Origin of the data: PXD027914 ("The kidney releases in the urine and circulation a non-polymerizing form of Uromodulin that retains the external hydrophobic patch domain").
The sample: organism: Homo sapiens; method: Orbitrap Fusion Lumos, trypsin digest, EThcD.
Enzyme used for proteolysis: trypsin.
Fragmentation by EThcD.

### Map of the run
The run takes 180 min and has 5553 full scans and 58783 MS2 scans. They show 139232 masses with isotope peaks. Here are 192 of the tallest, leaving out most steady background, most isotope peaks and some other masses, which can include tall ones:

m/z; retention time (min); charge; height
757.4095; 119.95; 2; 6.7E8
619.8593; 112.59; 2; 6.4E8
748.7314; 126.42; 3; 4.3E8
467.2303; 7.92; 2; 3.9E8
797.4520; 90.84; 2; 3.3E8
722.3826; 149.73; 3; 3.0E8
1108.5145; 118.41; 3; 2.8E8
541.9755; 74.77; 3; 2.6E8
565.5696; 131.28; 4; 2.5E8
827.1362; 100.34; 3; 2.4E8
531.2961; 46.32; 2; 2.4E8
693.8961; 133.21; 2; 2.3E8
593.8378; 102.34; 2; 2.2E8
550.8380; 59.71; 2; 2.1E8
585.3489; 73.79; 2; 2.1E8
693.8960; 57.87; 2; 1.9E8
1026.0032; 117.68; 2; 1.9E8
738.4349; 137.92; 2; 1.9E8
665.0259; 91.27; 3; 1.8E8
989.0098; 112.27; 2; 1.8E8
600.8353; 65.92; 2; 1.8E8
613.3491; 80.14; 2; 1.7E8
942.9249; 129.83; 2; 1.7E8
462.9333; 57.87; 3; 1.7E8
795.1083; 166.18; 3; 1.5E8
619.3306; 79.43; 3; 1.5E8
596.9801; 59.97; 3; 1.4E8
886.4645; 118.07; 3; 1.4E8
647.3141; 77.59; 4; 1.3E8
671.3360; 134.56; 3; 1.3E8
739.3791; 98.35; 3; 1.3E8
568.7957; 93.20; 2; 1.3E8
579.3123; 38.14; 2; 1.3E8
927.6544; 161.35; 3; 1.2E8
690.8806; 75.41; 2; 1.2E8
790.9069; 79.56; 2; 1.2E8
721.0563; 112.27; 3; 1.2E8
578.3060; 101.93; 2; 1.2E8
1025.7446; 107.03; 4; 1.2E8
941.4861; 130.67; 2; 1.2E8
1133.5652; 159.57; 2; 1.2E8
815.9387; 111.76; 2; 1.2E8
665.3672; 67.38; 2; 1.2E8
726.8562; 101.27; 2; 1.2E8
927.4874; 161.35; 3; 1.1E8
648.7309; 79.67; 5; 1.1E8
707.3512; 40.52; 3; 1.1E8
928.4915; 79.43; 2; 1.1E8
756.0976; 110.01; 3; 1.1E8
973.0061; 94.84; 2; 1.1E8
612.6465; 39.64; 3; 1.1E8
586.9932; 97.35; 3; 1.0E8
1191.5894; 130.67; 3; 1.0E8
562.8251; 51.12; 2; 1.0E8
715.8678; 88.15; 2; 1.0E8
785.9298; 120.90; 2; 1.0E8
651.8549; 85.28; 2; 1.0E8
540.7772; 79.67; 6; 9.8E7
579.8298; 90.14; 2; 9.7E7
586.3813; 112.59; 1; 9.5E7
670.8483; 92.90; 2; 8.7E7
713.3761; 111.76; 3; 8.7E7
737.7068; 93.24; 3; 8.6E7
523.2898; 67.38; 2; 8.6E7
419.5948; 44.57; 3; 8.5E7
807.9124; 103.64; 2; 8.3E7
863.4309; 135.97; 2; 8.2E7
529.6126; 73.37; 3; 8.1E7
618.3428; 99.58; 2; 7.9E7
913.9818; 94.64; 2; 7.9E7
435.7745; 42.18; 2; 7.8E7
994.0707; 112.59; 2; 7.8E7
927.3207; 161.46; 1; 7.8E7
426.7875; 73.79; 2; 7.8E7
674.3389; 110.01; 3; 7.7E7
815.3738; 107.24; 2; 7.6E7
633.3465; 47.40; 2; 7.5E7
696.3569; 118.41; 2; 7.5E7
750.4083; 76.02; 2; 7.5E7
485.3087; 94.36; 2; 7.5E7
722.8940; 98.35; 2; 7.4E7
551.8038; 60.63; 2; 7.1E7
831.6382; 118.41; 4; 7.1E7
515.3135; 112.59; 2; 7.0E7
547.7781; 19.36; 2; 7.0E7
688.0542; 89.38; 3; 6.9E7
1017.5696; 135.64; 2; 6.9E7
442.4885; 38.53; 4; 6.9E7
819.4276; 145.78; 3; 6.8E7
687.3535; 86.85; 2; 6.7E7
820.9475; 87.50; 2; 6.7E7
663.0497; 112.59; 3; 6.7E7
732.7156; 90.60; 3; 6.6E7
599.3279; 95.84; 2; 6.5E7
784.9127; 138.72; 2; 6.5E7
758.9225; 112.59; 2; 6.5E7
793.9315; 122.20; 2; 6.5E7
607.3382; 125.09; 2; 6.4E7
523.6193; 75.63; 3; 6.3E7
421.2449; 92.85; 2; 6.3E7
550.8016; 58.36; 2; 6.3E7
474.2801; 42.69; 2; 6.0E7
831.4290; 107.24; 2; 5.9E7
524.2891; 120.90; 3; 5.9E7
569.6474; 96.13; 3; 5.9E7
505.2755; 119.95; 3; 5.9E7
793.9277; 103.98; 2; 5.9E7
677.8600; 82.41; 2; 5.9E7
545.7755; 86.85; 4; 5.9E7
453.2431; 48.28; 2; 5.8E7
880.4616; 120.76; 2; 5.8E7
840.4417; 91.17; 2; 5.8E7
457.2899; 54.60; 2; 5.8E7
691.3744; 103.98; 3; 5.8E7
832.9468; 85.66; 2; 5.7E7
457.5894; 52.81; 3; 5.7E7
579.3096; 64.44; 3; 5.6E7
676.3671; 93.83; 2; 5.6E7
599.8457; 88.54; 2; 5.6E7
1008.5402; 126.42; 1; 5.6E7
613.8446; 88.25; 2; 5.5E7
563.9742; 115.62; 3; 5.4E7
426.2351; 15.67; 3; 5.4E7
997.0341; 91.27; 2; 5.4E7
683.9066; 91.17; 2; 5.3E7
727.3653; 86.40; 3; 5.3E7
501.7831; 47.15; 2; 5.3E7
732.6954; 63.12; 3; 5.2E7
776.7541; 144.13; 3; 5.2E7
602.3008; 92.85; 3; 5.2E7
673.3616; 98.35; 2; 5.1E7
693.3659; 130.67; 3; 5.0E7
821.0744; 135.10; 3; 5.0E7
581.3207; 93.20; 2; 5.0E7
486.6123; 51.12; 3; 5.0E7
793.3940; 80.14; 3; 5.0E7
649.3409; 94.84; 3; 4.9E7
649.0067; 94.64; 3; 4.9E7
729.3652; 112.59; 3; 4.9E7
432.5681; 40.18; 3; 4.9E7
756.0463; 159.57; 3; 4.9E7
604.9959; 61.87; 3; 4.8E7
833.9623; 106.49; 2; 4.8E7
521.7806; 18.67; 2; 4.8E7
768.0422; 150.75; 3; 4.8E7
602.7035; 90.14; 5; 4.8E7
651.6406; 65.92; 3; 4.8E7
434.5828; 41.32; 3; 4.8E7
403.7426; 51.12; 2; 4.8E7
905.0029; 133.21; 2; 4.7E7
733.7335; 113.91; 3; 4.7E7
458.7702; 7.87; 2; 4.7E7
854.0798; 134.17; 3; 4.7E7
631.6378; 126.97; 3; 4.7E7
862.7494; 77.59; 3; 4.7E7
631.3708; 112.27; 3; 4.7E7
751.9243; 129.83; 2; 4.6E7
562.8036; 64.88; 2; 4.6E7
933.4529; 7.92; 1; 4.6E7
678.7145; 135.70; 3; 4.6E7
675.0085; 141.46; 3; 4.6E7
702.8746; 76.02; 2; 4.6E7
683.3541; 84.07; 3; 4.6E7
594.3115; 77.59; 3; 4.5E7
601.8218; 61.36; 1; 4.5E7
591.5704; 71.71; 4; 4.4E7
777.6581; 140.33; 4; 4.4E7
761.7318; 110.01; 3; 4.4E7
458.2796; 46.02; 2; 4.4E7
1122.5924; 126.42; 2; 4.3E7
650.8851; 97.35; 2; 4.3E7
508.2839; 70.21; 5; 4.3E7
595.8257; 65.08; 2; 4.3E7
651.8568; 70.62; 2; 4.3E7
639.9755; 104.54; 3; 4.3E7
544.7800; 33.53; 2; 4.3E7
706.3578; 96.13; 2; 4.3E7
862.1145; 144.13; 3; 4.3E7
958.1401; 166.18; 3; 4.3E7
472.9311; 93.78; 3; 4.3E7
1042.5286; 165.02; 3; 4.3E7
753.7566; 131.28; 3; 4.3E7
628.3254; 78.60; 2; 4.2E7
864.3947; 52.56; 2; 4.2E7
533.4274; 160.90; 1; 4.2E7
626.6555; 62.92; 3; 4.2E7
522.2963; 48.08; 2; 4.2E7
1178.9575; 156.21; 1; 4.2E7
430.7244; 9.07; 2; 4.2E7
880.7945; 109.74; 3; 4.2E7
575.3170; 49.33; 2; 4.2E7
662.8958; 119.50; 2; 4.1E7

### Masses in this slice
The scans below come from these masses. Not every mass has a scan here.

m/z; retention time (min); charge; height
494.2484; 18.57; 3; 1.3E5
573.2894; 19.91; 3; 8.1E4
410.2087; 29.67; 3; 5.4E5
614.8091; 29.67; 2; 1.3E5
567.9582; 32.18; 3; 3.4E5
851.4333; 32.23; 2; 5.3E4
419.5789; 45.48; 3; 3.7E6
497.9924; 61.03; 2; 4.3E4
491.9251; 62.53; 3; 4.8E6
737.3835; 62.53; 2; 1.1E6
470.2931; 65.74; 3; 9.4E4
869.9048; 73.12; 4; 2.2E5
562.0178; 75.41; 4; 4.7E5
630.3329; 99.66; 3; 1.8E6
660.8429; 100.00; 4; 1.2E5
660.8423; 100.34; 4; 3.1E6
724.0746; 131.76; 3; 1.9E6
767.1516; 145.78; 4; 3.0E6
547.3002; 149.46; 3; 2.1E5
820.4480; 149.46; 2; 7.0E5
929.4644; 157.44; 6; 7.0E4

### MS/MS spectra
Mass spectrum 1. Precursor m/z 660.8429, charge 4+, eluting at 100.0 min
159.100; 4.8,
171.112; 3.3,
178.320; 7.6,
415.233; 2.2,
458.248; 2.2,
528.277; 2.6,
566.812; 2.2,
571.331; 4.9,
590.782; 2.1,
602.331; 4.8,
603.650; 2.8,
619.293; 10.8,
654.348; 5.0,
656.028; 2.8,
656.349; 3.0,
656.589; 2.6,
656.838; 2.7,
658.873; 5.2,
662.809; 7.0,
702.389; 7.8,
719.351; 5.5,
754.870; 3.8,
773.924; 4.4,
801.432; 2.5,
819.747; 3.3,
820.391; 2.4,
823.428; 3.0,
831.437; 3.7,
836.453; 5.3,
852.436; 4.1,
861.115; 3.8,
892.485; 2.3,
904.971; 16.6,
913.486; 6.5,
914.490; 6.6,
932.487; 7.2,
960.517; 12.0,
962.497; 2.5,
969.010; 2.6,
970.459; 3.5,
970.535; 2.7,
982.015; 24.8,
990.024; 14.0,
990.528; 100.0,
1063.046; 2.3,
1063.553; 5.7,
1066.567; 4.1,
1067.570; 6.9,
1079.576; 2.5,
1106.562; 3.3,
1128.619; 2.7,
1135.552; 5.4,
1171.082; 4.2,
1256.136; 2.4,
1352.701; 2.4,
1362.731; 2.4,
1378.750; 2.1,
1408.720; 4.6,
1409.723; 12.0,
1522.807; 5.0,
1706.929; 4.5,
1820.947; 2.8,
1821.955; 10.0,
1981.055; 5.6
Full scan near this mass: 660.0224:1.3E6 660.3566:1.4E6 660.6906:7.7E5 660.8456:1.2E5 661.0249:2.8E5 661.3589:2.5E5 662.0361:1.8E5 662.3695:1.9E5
Ion assignments: y12++ = 590.782; y13++ +G = 619.293; y14++ +S = 662.809; y15++ +L = 719.351; y16++ +A = 754.870; y17++ +M = 820.391; z10 = 970.459; z23++ = 1135.552; b11++ = 566.812; b12++ +A = 602.331; b13++ +L = 658.873; b14++ +S = 702.389; b19++ = 904.971; b19+++ = 603.650; c17++ = 836.453; c19++ +GP = 913.486; c22++ +SPD = 1063.046; c23++ +S = 1106.562; c24++ +E = 1171.082; c26++ +AV = 1256.136; b6-H2O = 571.331; prec-NH3++++ = 656.589; prec-NH3++++ isotope = 656.838
Best hit: ALAVHPDLAIMALSGGHGPSPDSEAVK
How sure: very strong

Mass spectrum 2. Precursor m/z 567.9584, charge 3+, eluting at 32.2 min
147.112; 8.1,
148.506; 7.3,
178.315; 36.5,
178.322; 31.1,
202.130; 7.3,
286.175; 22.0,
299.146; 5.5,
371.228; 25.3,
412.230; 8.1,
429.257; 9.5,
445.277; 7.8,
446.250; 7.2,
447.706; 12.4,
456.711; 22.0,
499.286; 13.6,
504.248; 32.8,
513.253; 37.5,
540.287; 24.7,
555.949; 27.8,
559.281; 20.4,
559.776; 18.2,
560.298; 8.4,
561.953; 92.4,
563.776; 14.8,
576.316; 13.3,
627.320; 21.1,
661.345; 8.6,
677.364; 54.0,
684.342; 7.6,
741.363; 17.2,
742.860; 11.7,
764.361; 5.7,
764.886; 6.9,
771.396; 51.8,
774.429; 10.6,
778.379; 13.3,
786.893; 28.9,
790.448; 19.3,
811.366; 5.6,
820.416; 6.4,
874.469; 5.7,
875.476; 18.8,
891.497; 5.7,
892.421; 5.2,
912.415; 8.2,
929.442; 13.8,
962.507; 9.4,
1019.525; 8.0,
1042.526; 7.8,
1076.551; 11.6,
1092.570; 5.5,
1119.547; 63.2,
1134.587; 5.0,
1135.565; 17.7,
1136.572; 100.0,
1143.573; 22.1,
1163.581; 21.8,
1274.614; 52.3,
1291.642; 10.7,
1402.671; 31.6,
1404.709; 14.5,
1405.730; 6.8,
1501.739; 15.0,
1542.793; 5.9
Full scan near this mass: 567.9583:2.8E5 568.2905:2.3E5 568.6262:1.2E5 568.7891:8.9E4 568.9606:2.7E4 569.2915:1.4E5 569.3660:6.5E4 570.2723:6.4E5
Ion assignments: y1 +K = 147.112; y4 +QVA = 445.277; y5 +M = 576.316; y6 +T = 677.364; y7 +I = 790.448; y8 +T = 891.497; y8++ = 446.250; y11 +GGS = 1092.570; z2 +AK = 202.130; z4 +QV = 429.257; z5 +M = 560.298; z6 +T = 661.345; z7 +I = 774.429; z8 +T = 875.476; z9 +S = 962.507; z10 +G = 1019.525; z11 +G = 1076.551; z12 +S = 1163.581; z13 +Q = 1291.642; z15++ +HI = 771.396; b9 = 811.366; b10 +T = 912.415; b10++ = 456.711; b11++ +I = 513.253; b12++ +T = 563.776; b15++ +MQV = 742.860; b16++ +A = 778.379; c3 +SGH = 299.146; c4 +I = 412.230; c5 +Q = 540.287; c6 +S = 627.320; c7 +G = 684.342; c8 +G = 741.363; c10 +ST = 929.442; c11 +I = 1042.526; c12 +T = 1143.573; c13 +M = 1274.614; c14 +Q = 1402.671; c15 +V = 1501.739; c16++ +A = 786.893; y8-NH3 = 874.469; z14+H = 1405.730; z15+H = 1542.793; b10-H2O++ = 447.706; b11-H2O++ = 504.248; prec-H2O+++ = 561.953
Best hit: SGHIQSGGSTITMQVAK
How sure: very strong

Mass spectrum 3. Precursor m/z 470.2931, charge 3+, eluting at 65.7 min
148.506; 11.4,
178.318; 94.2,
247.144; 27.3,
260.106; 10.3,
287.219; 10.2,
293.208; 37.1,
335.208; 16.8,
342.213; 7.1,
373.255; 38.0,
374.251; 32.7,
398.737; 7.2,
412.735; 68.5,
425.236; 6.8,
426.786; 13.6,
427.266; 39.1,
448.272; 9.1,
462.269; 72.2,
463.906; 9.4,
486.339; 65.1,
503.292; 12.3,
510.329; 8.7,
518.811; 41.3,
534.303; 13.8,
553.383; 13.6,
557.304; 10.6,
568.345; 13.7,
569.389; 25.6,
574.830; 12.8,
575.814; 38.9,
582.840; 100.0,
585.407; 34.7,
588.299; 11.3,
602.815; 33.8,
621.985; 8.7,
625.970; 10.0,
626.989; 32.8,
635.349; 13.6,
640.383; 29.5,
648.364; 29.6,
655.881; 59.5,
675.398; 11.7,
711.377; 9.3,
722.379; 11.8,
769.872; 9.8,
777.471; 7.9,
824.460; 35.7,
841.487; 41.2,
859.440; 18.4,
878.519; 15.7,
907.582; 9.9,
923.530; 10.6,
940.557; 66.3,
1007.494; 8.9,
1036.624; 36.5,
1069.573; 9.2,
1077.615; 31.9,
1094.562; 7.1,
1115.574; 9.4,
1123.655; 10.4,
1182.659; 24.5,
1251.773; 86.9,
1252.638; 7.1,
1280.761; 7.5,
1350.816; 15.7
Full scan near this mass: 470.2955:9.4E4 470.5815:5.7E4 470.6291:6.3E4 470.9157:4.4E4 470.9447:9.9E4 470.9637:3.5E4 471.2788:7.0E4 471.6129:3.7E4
Ion assignments: y3 +VVR = 373.255; y4 +L = 486.339; y5 +V = 585.407; y5++ = 293.208; y8++ +PGI = 426.786; z5 = 569.389; z9 = 907.582; z11 +SE = 1123.655; z12++ +R = 640.383; b5 = 557.304; b7 +PG = 711.377; b8 +I = 824.460; b8++ = 412.735; b9 +V = 923.530; b9++ = 462.269; b10++ +L = 518.811; b11++ +V = 568.345; c2 +LR = 287.219; c3 +S = 374.251; c4 +E = 503.292; c8 = 841.487; c9 +V = 940.557; c12 +LVV = 1251.773; z12+H = 1280.761
Best hit: LRSEAPGIVLVVR
How sure: very strong

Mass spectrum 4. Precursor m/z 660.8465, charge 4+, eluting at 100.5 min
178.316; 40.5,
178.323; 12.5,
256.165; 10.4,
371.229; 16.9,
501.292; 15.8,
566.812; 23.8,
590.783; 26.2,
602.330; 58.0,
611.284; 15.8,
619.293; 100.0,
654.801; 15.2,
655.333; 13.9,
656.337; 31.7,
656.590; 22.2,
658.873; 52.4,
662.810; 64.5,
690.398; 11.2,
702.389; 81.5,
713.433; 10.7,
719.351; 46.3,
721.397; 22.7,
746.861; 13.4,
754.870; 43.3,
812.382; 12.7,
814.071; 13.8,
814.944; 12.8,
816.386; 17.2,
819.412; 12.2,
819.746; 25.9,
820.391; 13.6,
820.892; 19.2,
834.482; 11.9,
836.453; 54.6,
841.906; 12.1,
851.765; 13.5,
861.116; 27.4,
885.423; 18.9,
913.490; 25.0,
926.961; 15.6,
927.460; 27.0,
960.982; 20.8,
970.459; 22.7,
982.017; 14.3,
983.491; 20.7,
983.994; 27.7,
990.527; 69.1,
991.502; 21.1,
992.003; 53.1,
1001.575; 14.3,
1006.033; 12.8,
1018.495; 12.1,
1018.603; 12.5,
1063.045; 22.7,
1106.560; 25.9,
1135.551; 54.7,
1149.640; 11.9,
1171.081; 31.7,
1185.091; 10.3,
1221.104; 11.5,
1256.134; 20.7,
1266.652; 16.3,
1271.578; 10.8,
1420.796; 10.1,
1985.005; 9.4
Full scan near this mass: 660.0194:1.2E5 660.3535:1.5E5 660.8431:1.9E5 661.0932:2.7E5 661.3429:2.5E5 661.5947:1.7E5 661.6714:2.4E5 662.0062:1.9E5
The same precursor as scan 1 and at about the same time. Recurring here: that scan's y12++, y13++, y14++, y15++, y16++, y17++, z10 and z23++.
Ion assignments: y12++ = 590.783; y13++ +G = 619.293; y14++ +S = 662.810; y15++ +L = 719.351; y16++ +A = 754.870; y17++ +M = 820.391; y25+++ = 819.412; z8 = 816.386; z10 +GP = 970.459; z13++ +GGH = 611.284; z14++ +S = 654.801; z16++ +AL = 746.861; z17++ +M = 812.382; z20++ +LAI = 960.982; z21++ +D = 1018.495; z23++ +HP = 1135.551; z24++ +V = 1185.091; z25+++ +A = 814.071; z26+++ +L = 851.765; b3 +ALA = 256.165; b10 = 1001.575; b10++ = 501.292; b11++ +M = 566.812; b12++ +A = 602.330; b13++ +L = 658.873; b14++ +S = 702.389; c7 = 721.397; c8 +L = 834.482; c10 +AI = 1018.603; c11 +M = 1149.640; c14 +ALS = 1420.796; c17++ +GGH = 836.453; c19++ +GP = 913.490; c22++ +SPD = 1063.045; c23++ +S = 1106.560; c24++ +E = 1171.081; c26++ +AV = 1256.134; prec-H2O++++ = 656.337; prec-NH3++++ = 656.590; y25+++ isotope = 819.746; y17++ isotope = 820.892
Best hit: ALAVHPDLAIMALSGGHGPSPDSEAVK
How sure: strong

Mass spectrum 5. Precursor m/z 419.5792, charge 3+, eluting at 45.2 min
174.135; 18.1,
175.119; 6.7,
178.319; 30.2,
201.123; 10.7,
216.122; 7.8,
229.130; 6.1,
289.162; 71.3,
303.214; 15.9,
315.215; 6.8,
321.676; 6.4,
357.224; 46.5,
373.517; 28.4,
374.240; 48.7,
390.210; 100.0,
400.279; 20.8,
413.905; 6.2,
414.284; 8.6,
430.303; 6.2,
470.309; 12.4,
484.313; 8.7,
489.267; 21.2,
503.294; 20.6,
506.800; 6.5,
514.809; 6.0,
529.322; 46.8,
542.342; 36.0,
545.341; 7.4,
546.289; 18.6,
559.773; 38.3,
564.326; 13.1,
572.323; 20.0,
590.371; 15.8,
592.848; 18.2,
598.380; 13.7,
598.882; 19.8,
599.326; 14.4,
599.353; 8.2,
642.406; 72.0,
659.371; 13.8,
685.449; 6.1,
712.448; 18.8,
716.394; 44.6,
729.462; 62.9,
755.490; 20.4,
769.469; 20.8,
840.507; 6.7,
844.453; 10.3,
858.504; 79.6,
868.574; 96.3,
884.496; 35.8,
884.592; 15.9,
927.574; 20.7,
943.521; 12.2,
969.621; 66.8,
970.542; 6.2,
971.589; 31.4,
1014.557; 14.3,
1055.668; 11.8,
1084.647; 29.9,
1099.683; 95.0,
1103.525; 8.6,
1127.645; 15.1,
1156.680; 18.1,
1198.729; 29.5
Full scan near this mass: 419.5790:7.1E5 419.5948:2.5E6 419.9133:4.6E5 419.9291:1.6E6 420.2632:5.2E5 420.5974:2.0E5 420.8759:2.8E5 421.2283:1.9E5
Ion assignments: y4 = 430.303; y10++ = 514.809; y11++ +D = 572.323; z3 +ALK = 315.215; z4 +V = 414.284; z5 +Q = 542.342; z7 +LG = 712.448; z8 +G = 769.469; z9 +D = 884.496; z10++ +K = 506.800; b6++ = 321.676; c3 +LDK = 374.240; c4 +D = 489.267; c5 +G = 546.289; c6 +L = 659.371; c7 +G = 716.394; c8 +Q = 844.453; c9 +V = 943.521; c10 +A = 1014.557; c11 +L = 1127.645; c11++ = 564.326; a2 = 201.123; prec-NH3+++ = 413.905
Best hit: LDKDGLGQVALK
How sure: weak
Could also be: LDKDGLGQVAIK - weak
Leucine and isoleucine cannot be told apart here.

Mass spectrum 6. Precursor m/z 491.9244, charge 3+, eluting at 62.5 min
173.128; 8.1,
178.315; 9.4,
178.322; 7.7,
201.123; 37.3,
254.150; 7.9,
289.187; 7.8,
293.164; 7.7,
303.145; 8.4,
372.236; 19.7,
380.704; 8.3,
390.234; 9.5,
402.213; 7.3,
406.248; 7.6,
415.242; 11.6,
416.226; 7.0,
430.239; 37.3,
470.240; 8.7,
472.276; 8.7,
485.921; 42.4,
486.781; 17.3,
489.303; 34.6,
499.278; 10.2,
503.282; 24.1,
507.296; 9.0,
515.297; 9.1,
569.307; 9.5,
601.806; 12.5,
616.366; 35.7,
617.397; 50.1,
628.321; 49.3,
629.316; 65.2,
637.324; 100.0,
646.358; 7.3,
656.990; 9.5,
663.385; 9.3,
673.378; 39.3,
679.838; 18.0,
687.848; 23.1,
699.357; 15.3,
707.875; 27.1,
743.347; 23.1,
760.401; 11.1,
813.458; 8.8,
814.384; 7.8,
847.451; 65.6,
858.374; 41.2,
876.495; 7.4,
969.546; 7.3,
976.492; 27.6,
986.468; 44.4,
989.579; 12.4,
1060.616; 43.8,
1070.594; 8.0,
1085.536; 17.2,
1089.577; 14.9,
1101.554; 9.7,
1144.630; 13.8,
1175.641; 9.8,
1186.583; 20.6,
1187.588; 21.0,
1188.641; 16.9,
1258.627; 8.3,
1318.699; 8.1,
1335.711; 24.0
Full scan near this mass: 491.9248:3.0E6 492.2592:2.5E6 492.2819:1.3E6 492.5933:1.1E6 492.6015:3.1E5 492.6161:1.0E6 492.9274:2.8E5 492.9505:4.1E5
Ion assignments: y2 +FH = 303.145; y3 +V = 402.213; y4 +I = 515.297; y9 = 1101.554; y10++ +T = 601.806; y11++ +A = 637.324; y12++ +T = 687.848; z4 = 499.278; z5 +E = 628.321; z6 +D = 743.347; z7 +D = 858.374; z8 +K = 986.468; z9 +V = 1085.536; z10 +T = 1186.583; z11++ +A = 629.316; z12++ +T = 679.838; b2 +VT = 201.123; b5 +ATV = 472.276; b12 = 1318.699; c3 +VTA = 289.187; c4 +T = 390.234; c5 +V = 489.303; c6 +K = 617.397; c8 +DD = 847.451; c9 +E = 976.492; c10 +I = 1089.577; c11 +V = 1188.641; c12 +F = 1335.711; z10+H = 1187.588; z11+H = 1258.627; b3-H2O = 254.150; a2 = 173.128; prec-H2O+++ = 485.921
Best hit: VTATVKDDEIVFH
How sure: very strong
Likely interfering peptide: KM(+15.99)LTGVNVLADAVK [z=3] - y5 = 503.282; y6 = 616.366; b6 = 646.358; b7 = 760.401

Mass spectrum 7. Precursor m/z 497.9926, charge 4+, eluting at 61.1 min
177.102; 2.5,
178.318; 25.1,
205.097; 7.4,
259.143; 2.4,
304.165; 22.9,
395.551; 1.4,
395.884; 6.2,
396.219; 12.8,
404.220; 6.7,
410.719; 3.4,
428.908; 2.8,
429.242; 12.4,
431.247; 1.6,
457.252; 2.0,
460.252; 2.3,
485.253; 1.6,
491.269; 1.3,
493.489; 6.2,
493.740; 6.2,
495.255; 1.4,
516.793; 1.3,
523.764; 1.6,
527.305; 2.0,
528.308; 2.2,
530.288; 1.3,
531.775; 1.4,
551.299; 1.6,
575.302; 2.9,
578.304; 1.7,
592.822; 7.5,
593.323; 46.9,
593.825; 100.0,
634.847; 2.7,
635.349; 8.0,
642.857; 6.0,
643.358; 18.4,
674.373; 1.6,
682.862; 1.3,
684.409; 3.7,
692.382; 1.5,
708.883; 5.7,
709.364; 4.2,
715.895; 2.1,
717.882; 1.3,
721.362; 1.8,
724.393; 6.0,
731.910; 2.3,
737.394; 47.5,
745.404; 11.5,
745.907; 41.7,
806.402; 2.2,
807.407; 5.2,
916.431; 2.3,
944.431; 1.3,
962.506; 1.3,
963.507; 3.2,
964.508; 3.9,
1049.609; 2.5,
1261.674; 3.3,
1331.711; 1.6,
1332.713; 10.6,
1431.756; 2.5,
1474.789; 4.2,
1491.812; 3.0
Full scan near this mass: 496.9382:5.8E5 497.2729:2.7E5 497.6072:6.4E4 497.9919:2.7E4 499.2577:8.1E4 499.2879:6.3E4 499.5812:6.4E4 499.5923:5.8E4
Ion assignments: nothing assigned
Best hit: unknown

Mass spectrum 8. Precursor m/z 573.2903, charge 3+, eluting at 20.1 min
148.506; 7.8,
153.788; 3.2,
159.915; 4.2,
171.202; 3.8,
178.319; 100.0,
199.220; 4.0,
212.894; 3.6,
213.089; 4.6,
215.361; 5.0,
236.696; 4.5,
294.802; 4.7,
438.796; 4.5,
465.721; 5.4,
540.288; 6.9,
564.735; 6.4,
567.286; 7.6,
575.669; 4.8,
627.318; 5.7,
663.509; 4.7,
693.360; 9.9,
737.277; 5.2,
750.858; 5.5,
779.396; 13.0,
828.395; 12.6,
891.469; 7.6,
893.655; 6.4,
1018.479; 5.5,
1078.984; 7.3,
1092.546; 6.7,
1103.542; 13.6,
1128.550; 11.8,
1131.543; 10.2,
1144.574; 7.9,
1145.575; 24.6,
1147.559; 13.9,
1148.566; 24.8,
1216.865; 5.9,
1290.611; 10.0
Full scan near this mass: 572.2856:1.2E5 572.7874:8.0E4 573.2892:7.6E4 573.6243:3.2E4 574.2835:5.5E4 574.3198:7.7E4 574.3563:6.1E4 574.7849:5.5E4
Compared with scan 2, the neutral mass is about 16.00 Da heavier. The peaks in common include that scan's c5 and c6. Moved by the same mass, divided by the ion's charge: that scan's b15++ to 750.858, c13 to 1290.611, y6 to 693.360, z8 to 891.469, z11 to 1092.546.
Ion assignments: y6 = 693.360; z8 = 891.469; z11 +GGS = 1092.546; z15++ = 779.396; b15++ = 750.858; c5 = 540.288; c6 +S = 627.318; c9 +GGS = 828.395; c13 = 1290.611; prec-H2O+++ = 567.286
Best hit: SGHIQSGGSTITM(+15.99)QVAK
How sure: strong

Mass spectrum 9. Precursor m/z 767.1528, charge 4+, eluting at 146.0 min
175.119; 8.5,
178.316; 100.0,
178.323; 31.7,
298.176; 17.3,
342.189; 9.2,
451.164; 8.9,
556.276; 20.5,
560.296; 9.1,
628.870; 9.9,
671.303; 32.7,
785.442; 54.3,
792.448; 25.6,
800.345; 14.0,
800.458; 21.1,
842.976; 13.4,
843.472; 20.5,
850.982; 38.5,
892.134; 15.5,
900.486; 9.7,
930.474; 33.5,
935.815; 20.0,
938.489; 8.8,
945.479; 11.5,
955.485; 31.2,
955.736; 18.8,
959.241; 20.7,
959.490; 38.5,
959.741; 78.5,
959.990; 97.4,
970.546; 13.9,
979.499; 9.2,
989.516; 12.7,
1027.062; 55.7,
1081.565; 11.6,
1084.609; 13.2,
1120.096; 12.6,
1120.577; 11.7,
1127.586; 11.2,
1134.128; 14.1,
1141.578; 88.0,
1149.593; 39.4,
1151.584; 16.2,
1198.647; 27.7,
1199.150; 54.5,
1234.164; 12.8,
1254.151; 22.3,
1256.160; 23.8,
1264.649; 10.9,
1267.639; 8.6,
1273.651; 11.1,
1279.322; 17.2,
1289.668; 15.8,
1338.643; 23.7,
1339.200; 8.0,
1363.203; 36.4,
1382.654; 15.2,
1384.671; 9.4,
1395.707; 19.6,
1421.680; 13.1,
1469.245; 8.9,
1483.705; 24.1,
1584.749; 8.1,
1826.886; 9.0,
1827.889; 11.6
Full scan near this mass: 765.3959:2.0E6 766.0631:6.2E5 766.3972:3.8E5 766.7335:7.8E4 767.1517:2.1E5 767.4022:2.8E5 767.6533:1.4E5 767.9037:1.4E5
Ion assignments: y12++ = 628.870; y15++ +TLE = 800.458; y16++ +T = 850.982; y25+++ = 935.815; z3 +NPK = 342.189; z5 +AF = 560.296; z7 +KP = 785.442; z15++ = 792.448; z16++ +T = 842.976; z17++ +D = 900.486; z19++ +RP = 1027.062; z21++ +TI = 1134.128; z22++ +E = 1198.647; z23++ +D = 1256.160; z24+++ +Y = 892.134; z25+++ +D = 930.474; c4 = 556.276; c5 +D = 671.303; c6 +E = 800.345; c10 = 1267.639; c11 +D = 1382.654; c12 +T = 1483.705; c13 +T = 1584.749; c15 +LE = 1826.886; c20++ = 1141.578; c22++ +KP = 1254.151; c23++ +A = 1289.668; c24++ +F = 1363.203; c26+++ +NP = 979.499; z16++ isotope = 843.472; z22++ isotope = 1199.150; c15 isotope = 1827.889
Best hit: LFDYDETIRPDTTLESLAALKPAFNPK
How sure: moderate
Could also be: IFDYDETIRPDTTLESLAALKPAFNPK - very weak
Leucine and isoleucine cannot be told apart here.

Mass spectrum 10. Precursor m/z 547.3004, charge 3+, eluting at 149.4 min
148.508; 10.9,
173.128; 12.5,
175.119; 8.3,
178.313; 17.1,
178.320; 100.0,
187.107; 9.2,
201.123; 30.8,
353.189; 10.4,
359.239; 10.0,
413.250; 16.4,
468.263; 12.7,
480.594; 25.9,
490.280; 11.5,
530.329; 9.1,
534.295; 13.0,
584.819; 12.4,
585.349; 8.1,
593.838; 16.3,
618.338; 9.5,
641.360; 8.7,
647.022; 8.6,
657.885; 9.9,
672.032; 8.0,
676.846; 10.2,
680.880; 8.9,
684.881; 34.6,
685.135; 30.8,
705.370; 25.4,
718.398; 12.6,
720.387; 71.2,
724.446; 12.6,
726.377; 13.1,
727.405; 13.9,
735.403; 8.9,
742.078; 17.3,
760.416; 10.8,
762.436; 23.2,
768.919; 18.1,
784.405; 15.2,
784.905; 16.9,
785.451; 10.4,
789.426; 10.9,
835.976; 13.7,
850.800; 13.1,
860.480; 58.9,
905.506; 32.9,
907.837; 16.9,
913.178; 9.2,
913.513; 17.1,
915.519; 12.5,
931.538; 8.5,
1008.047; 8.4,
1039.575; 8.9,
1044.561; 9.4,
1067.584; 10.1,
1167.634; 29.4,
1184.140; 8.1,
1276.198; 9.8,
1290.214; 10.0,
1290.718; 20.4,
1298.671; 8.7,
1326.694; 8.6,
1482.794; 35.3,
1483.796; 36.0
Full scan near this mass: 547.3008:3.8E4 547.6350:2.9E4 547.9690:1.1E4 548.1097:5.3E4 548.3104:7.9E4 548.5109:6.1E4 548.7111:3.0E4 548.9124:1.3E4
Ion assignments: y1 +R = 175.119; y3 +AI = 359.239; y4 +M = 490.280; y5 +Q = 618.338; y6 +S = 705.370; y6++ = 353.189; y8 +LI = 931.538; y13++ = 720.387; y13+++ = 480.594; z8 = 915.519; z9 +E = 1044.561; z12 +NPA = 1326.694; z14++ +LP = 768.919; b2 +SL = 201.123; c7 = 726.377; c10 +LIS = 1039.575; c11 +Q = 1167.634; c12 +M = 1298.671; c14 +AI = 1482.794; a2 = 173.128; c14 isotope = 1483.796
Best hit: SLPNPAELISQMAIR
How sure: very strong

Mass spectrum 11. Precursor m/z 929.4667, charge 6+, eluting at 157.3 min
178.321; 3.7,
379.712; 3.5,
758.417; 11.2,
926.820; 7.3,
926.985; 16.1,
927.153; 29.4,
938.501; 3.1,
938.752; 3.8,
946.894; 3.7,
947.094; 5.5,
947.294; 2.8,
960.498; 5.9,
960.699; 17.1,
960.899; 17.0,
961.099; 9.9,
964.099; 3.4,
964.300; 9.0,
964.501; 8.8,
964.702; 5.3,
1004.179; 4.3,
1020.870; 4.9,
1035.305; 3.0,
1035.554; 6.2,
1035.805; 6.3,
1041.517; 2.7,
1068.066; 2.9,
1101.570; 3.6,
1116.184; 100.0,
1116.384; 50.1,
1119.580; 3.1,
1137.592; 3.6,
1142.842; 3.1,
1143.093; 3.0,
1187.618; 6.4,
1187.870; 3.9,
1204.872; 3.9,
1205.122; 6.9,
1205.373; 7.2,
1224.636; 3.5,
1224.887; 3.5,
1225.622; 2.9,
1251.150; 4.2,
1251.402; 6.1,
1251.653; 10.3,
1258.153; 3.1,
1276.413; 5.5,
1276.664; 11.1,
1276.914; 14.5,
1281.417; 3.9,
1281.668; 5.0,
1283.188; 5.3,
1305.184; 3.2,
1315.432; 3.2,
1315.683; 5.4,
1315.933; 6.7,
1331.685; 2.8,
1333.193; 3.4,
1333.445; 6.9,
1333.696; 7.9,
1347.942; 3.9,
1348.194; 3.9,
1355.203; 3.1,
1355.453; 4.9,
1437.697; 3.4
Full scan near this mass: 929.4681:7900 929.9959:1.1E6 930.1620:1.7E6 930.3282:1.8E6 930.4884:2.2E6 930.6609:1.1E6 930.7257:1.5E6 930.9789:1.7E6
Ion assignments: nothing assigned
Best hit: unassigned

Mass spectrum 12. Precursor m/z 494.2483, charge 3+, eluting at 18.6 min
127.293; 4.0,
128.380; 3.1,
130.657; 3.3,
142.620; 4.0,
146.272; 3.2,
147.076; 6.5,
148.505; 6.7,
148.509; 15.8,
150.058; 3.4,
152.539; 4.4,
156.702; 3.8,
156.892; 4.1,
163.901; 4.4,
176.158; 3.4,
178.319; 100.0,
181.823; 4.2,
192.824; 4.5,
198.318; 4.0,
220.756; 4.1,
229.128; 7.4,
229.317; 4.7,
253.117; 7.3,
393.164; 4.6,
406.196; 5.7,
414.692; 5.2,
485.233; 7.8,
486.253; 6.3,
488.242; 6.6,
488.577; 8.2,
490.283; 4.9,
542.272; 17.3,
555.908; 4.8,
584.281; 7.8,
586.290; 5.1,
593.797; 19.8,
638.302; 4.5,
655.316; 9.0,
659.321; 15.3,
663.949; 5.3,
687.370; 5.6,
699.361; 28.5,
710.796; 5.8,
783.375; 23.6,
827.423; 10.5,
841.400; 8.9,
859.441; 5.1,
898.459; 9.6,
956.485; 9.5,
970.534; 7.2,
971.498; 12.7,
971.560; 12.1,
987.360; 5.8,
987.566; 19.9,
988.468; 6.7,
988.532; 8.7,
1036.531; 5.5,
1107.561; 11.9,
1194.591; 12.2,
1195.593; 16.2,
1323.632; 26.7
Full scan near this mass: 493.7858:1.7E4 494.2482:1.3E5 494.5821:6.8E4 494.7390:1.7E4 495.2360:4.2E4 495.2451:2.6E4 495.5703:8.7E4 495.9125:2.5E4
Ion assignments: y9 = 971.498; y9++ = 486.253; y11++ +SQ = 593.797; z6 = 699.361; z7 +Q = 827.423; z8 +A = 898.459; z10++ +QG = 542.272; z12++ +FS = 659.321; c5 = 584.281; c6 +A = 655.316; c7 +Q = 783.375; c9 +RP = 1036.531; c10 +A = 1107.561; c11 +S = 1194.591; c12 +E = 1323.632; z9+H = 956.485; prec-H2O+++ = 488.242; prec-NH3+++ = 488.577; c11 isotope = 1195.593
Best hit: FFSQGAQRPASER
How sure: very strong

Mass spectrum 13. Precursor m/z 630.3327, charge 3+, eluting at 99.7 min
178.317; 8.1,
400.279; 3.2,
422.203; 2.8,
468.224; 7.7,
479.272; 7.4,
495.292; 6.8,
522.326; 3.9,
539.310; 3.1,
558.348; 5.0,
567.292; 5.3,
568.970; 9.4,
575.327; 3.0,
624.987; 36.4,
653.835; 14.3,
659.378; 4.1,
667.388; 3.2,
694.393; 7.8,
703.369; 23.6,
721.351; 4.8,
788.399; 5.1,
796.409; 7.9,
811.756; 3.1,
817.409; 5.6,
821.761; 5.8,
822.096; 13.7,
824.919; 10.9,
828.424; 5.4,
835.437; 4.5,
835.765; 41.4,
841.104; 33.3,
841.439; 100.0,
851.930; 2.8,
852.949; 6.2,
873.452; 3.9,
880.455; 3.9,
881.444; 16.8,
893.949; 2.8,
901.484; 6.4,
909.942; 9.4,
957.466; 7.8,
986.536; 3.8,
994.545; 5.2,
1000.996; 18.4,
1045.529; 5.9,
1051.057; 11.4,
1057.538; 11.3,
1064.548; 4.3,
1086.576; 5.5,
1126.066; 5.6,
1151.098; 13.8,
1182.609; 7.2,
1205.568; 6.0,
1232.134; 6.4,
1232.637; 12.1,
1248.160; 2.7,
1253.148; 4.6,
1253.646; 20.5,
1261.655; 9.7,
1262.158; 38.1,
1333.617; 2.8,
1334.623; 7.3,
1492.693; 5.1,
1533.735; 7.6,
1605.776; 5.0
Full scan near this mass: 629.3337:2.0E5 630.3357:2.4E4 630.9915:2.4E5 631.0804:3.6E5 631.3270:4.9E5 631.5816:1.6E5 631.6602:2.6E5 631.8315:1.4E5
Ion assignments: z15++ = 851.930; c11 = 1232.637; c14++ +DEV = 788.399; c16++ +LA = 880.455; b13-H2O++ = 721.351
Best hit: LGFPM(+15.99)ATPDLRDEVLAK
How sure: strong

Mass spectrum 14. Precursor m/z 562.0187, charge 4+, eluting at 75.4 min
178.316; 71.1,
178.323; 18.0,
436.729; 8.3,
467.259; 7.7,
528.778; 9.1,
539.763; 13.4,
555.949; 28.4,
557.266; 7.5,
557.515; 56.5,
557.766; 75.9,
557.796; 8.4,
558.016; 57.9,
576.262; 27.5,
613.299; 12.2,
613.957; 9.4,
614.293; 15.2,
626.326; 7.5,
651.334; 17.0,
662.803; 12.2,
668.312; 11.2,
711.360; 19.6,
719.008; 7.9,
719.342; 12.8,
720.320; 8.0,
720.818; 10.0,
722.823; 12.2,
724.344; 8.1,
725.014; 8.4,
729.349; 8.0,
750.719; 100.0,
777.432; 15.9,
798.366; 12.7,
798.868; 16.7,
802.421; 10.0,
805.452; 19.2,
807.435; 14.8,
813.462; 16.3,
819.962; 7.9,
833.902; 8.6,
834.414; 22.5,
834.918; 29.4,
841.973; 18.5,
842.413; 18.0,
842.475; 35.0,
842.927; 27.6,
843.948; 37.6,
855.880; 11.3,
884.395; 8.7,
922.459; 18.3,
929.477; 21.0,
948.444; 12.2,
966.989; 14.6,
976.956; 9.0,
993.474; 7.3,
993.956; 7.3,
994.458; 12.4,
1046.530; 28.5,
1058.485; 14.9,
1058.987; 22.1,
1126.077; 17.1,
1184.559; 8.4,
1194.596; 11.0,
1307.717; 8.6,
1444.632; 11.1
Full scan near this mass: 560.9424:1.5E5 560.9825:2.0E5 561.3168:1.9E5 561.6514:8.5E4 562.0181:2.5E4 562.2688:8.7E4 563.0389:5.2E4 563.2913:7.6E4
Ion assignments: y9++ = 539.763; y10++ +F = 613.299; y14+++ = 576.262; y15+++ +I = 613.957; y16+++ +Y = 668.312; z7 = 802.421; z11++ = 662.803; z12++ +D = 720.320; z13++ +R = 798.366; z14++ +D = 855.880; z16++ +YI = 993.956; c5 = 651.334; c6 +R = 807.435; c7 +D = 922.459; c9 +DF = 1184.559; c11 +ME = 1444.632; c11++ = 722.823; c14++ +EPP = 884.395; c15++ +K = 948.444; c16++ +G = 976.956; c17++ +Y = 1058.485; y8-H2O = 929.477; prec-H2O++++ = 557.515; prec-NH3++++ = 557.766; prec-NH3++++ isotope = 558.016; y15+++ isotope = 614.293; z12++ isotope = 720.818; z13++ isotope = 798.868; z16++ isotope = 994.458; c17++ isotope = 1058.987
Best hit: EIYIDRDDFMEEPPKGYK
How sure: weak
Could also be: ELYIDRDDFMEEPPKGYK - weak
Leucine and isoleucine cannot be told apart here.

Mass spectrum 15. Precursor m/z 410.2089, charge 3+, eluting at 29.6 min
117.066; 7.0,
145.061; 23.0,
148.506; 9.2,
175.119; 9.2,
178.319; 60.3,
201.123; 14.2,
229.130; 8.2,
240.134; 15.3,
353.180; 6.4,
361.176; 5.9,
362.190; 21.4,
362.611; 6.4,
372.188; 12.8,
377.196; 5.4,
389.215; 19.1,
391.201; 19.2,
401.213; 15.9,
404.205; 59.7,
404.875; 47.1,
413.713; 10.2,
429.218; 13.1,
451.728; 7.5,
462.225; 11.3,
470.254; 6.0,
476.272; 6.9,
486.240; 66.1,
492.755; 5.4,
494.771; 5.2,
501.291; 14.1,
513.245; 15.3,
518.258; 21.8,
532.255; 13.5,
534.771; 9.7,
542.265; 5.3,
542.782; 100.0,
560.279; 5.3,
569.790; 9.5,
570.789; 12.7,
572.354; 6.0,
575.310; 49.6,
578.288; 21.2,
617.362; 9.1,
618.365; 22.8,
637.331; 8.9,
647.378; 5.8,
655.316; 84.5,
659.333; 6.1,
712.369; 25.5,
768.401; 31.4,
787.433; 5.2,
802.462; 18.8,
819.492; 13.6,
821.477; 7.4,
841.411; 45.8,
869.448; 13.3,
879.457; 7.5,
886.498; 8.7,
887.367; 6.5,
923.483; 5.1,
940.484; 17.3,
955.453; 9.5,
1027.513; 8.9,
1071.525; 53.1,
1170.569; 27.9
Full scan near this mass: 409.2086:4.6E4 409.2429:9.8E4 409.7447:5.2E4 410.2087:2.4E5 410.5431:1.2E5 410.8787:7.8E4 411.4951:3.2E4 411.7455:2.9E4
Ion assignments: y1 +R = 175.119; y3 +AM = 377.196; y7++ = 429.218; y8++ +N = 486.240; y9++ +L = 542.782; y9+++ = 362.190; y10+++ +S = 391.201; z3 +AMR = 361.176; z4 +T = 462.225; z5 +L = 575.310; z6 +H = 712.369; z7 +E = 841.411; z8 +N = 955.453; z9++ +L = 534.771; z10++ +S = 578.288; b2 +GS = 145.061; b4 +LN = 372.188; c4 = 389.215; c5 +E = 518.258; c6 +H = 655.316; c7 +L = 768.401; c8 +T = 869.448; c9 +A = 940.484; c10 +M = 1071.525; b3-H2O = 240.134; a2 = 117.066; prec-H2O+++ = 404.205; internal SL = 201.123
Best hit: GSLNEHLTAMR
How sure: very strong

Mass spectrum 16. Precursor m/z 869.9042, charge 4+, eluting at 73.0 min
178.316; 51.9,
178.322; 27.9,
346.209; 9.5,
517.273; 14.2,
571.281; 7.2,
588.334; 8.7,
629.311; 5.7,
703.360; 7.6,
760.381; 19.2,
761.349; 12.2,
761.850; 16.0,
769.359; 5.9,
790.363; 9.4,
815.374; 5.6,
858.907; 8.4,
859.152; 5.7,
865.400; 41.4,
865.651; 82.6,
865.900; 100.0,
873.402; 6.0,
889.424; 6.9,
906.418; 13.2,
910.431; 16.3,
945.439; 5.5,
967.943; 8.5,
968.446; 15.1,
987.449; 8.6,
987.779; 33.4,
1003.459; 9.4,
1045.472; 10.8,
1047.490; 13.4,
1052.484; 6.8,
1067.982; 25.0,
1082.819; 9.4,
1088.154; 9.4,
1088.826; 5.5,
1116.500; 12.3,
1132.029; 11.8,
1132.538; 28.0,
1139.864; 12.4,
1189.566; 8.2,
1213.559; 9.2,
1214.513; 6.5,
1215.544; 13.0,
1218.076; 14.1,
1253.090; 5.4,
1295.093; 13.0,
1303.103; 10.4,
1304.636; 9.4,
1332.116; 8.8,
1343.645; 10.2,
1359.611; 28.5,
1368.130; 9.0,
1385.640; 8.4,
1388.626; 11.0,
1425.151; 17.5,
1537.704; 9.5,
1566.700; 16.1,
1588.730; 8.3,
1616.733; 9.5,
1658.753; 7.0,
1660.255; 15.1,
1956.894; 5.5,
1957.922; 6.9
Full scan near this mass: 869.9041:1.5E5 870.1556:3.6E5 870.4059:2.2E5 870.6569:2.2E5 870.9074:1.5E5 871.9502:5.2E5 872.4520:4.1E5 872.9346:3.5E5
Ion assignments: y5 = 517.273; y10 = 945.439; y12 +GN = 1116.500; y16 = 1537.704; y16++ = 769.359; y25++ = 1303.103; y31+++ = 1088.154; z6 = 629.311; z8 +AD = 815.374; z13 = 1214.513; z16++ +HLG = 761.349; z19++ +LQG = 910.431; z20++ +D = 967.943; z21++ +A = 1003.459; z22++ +E = 1067.982; z23++ +K = 1132.029; z24++ +Y = 1213.559; z26++ +EY = 1359.611; z30++ = 1566.700; z31+++ +N = 1082.819; b24++ = 1295.093; b26+++ +GA = 906.418; b28+++ +DQ = 987.449; c3 +ITN = 346.209; c5 +EI = 588.334; c6 +D = 703.360; c7 +G = 760.381; c8 +E = 889.424; c9 +Y = 1052.484; c10 +Y = 1215.544; c11 +K = 1343.645; c14 +EAD = 1658.753; c18++ = 1047.490; c20++ +LG = 1132.538; c21++ +N = 1189.566; c22++ +G = 1218.076; c25++ +NGG = 1332.116; c27++ +AD = 1425.151; c31++ = 1616.733; c32++ +S = 1660.255; z9+H = 873.402; z15+H = 1385.640; prec-H2O++++ = 865.400; prec-NH3++++ = 865.651; z16++ isotope = 761.850; prec-NH3++++ isotope = 865.900; z20++ isotope = 968.446
Best hit: ITNEIDGEYYKEADLQGHLGNGNGGADQPTGSR
How sure: very strong

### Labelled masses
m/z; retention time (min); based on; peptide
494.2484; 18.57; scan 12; FFSQGAQRPASER
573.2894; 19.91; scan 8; SGHIQSGGSTITM(+15.99)QVAK
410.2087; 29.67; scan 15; GSLNEHLTAMR
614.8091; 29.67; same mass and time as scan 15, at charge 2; GSLNEHLTAMR
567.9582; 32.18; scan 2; SGHIQSGGSTITMQVAK
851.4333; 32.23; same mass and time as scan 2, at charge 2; SGHIQSGGSTITMQVAK
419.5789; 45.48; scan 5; LDKDGLGQVALK (I or L uncertain)
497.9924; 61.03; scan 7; unlabelled
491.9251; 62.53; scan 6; VTATVKDDEIVFH
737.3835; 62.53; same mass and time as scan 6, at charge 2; VTATVKDDEIVFH
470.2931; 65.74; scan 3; LRSEAPGIVLVVR
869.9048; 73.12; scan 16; ITNEIDGEYYKEADLQGHLGNGNGGADQPTGSR
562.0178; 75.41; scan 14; EIYIDRDDFMEEPPKGYK (I or L uncertain)
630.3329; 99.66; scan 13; LGFPM(+15.99)ATPDLRDEVLAK
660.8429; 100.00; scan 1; ALAVHPDLAIMALSGGHGPSPDSEAVK
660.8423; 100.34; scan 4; ALAVHPDLAIMALSGGHGPSPDSEAVK
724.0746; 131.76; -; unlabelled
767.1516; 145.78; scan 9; LFDYDETIRPDTTLESLAALKPAFNPK (I or L uncertain)
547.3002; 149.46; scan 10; SLPNPAELISQMAIR
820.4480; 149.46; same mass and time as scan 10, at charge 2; SLPNPAELISQMAIR
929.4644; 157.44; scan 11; unlabelled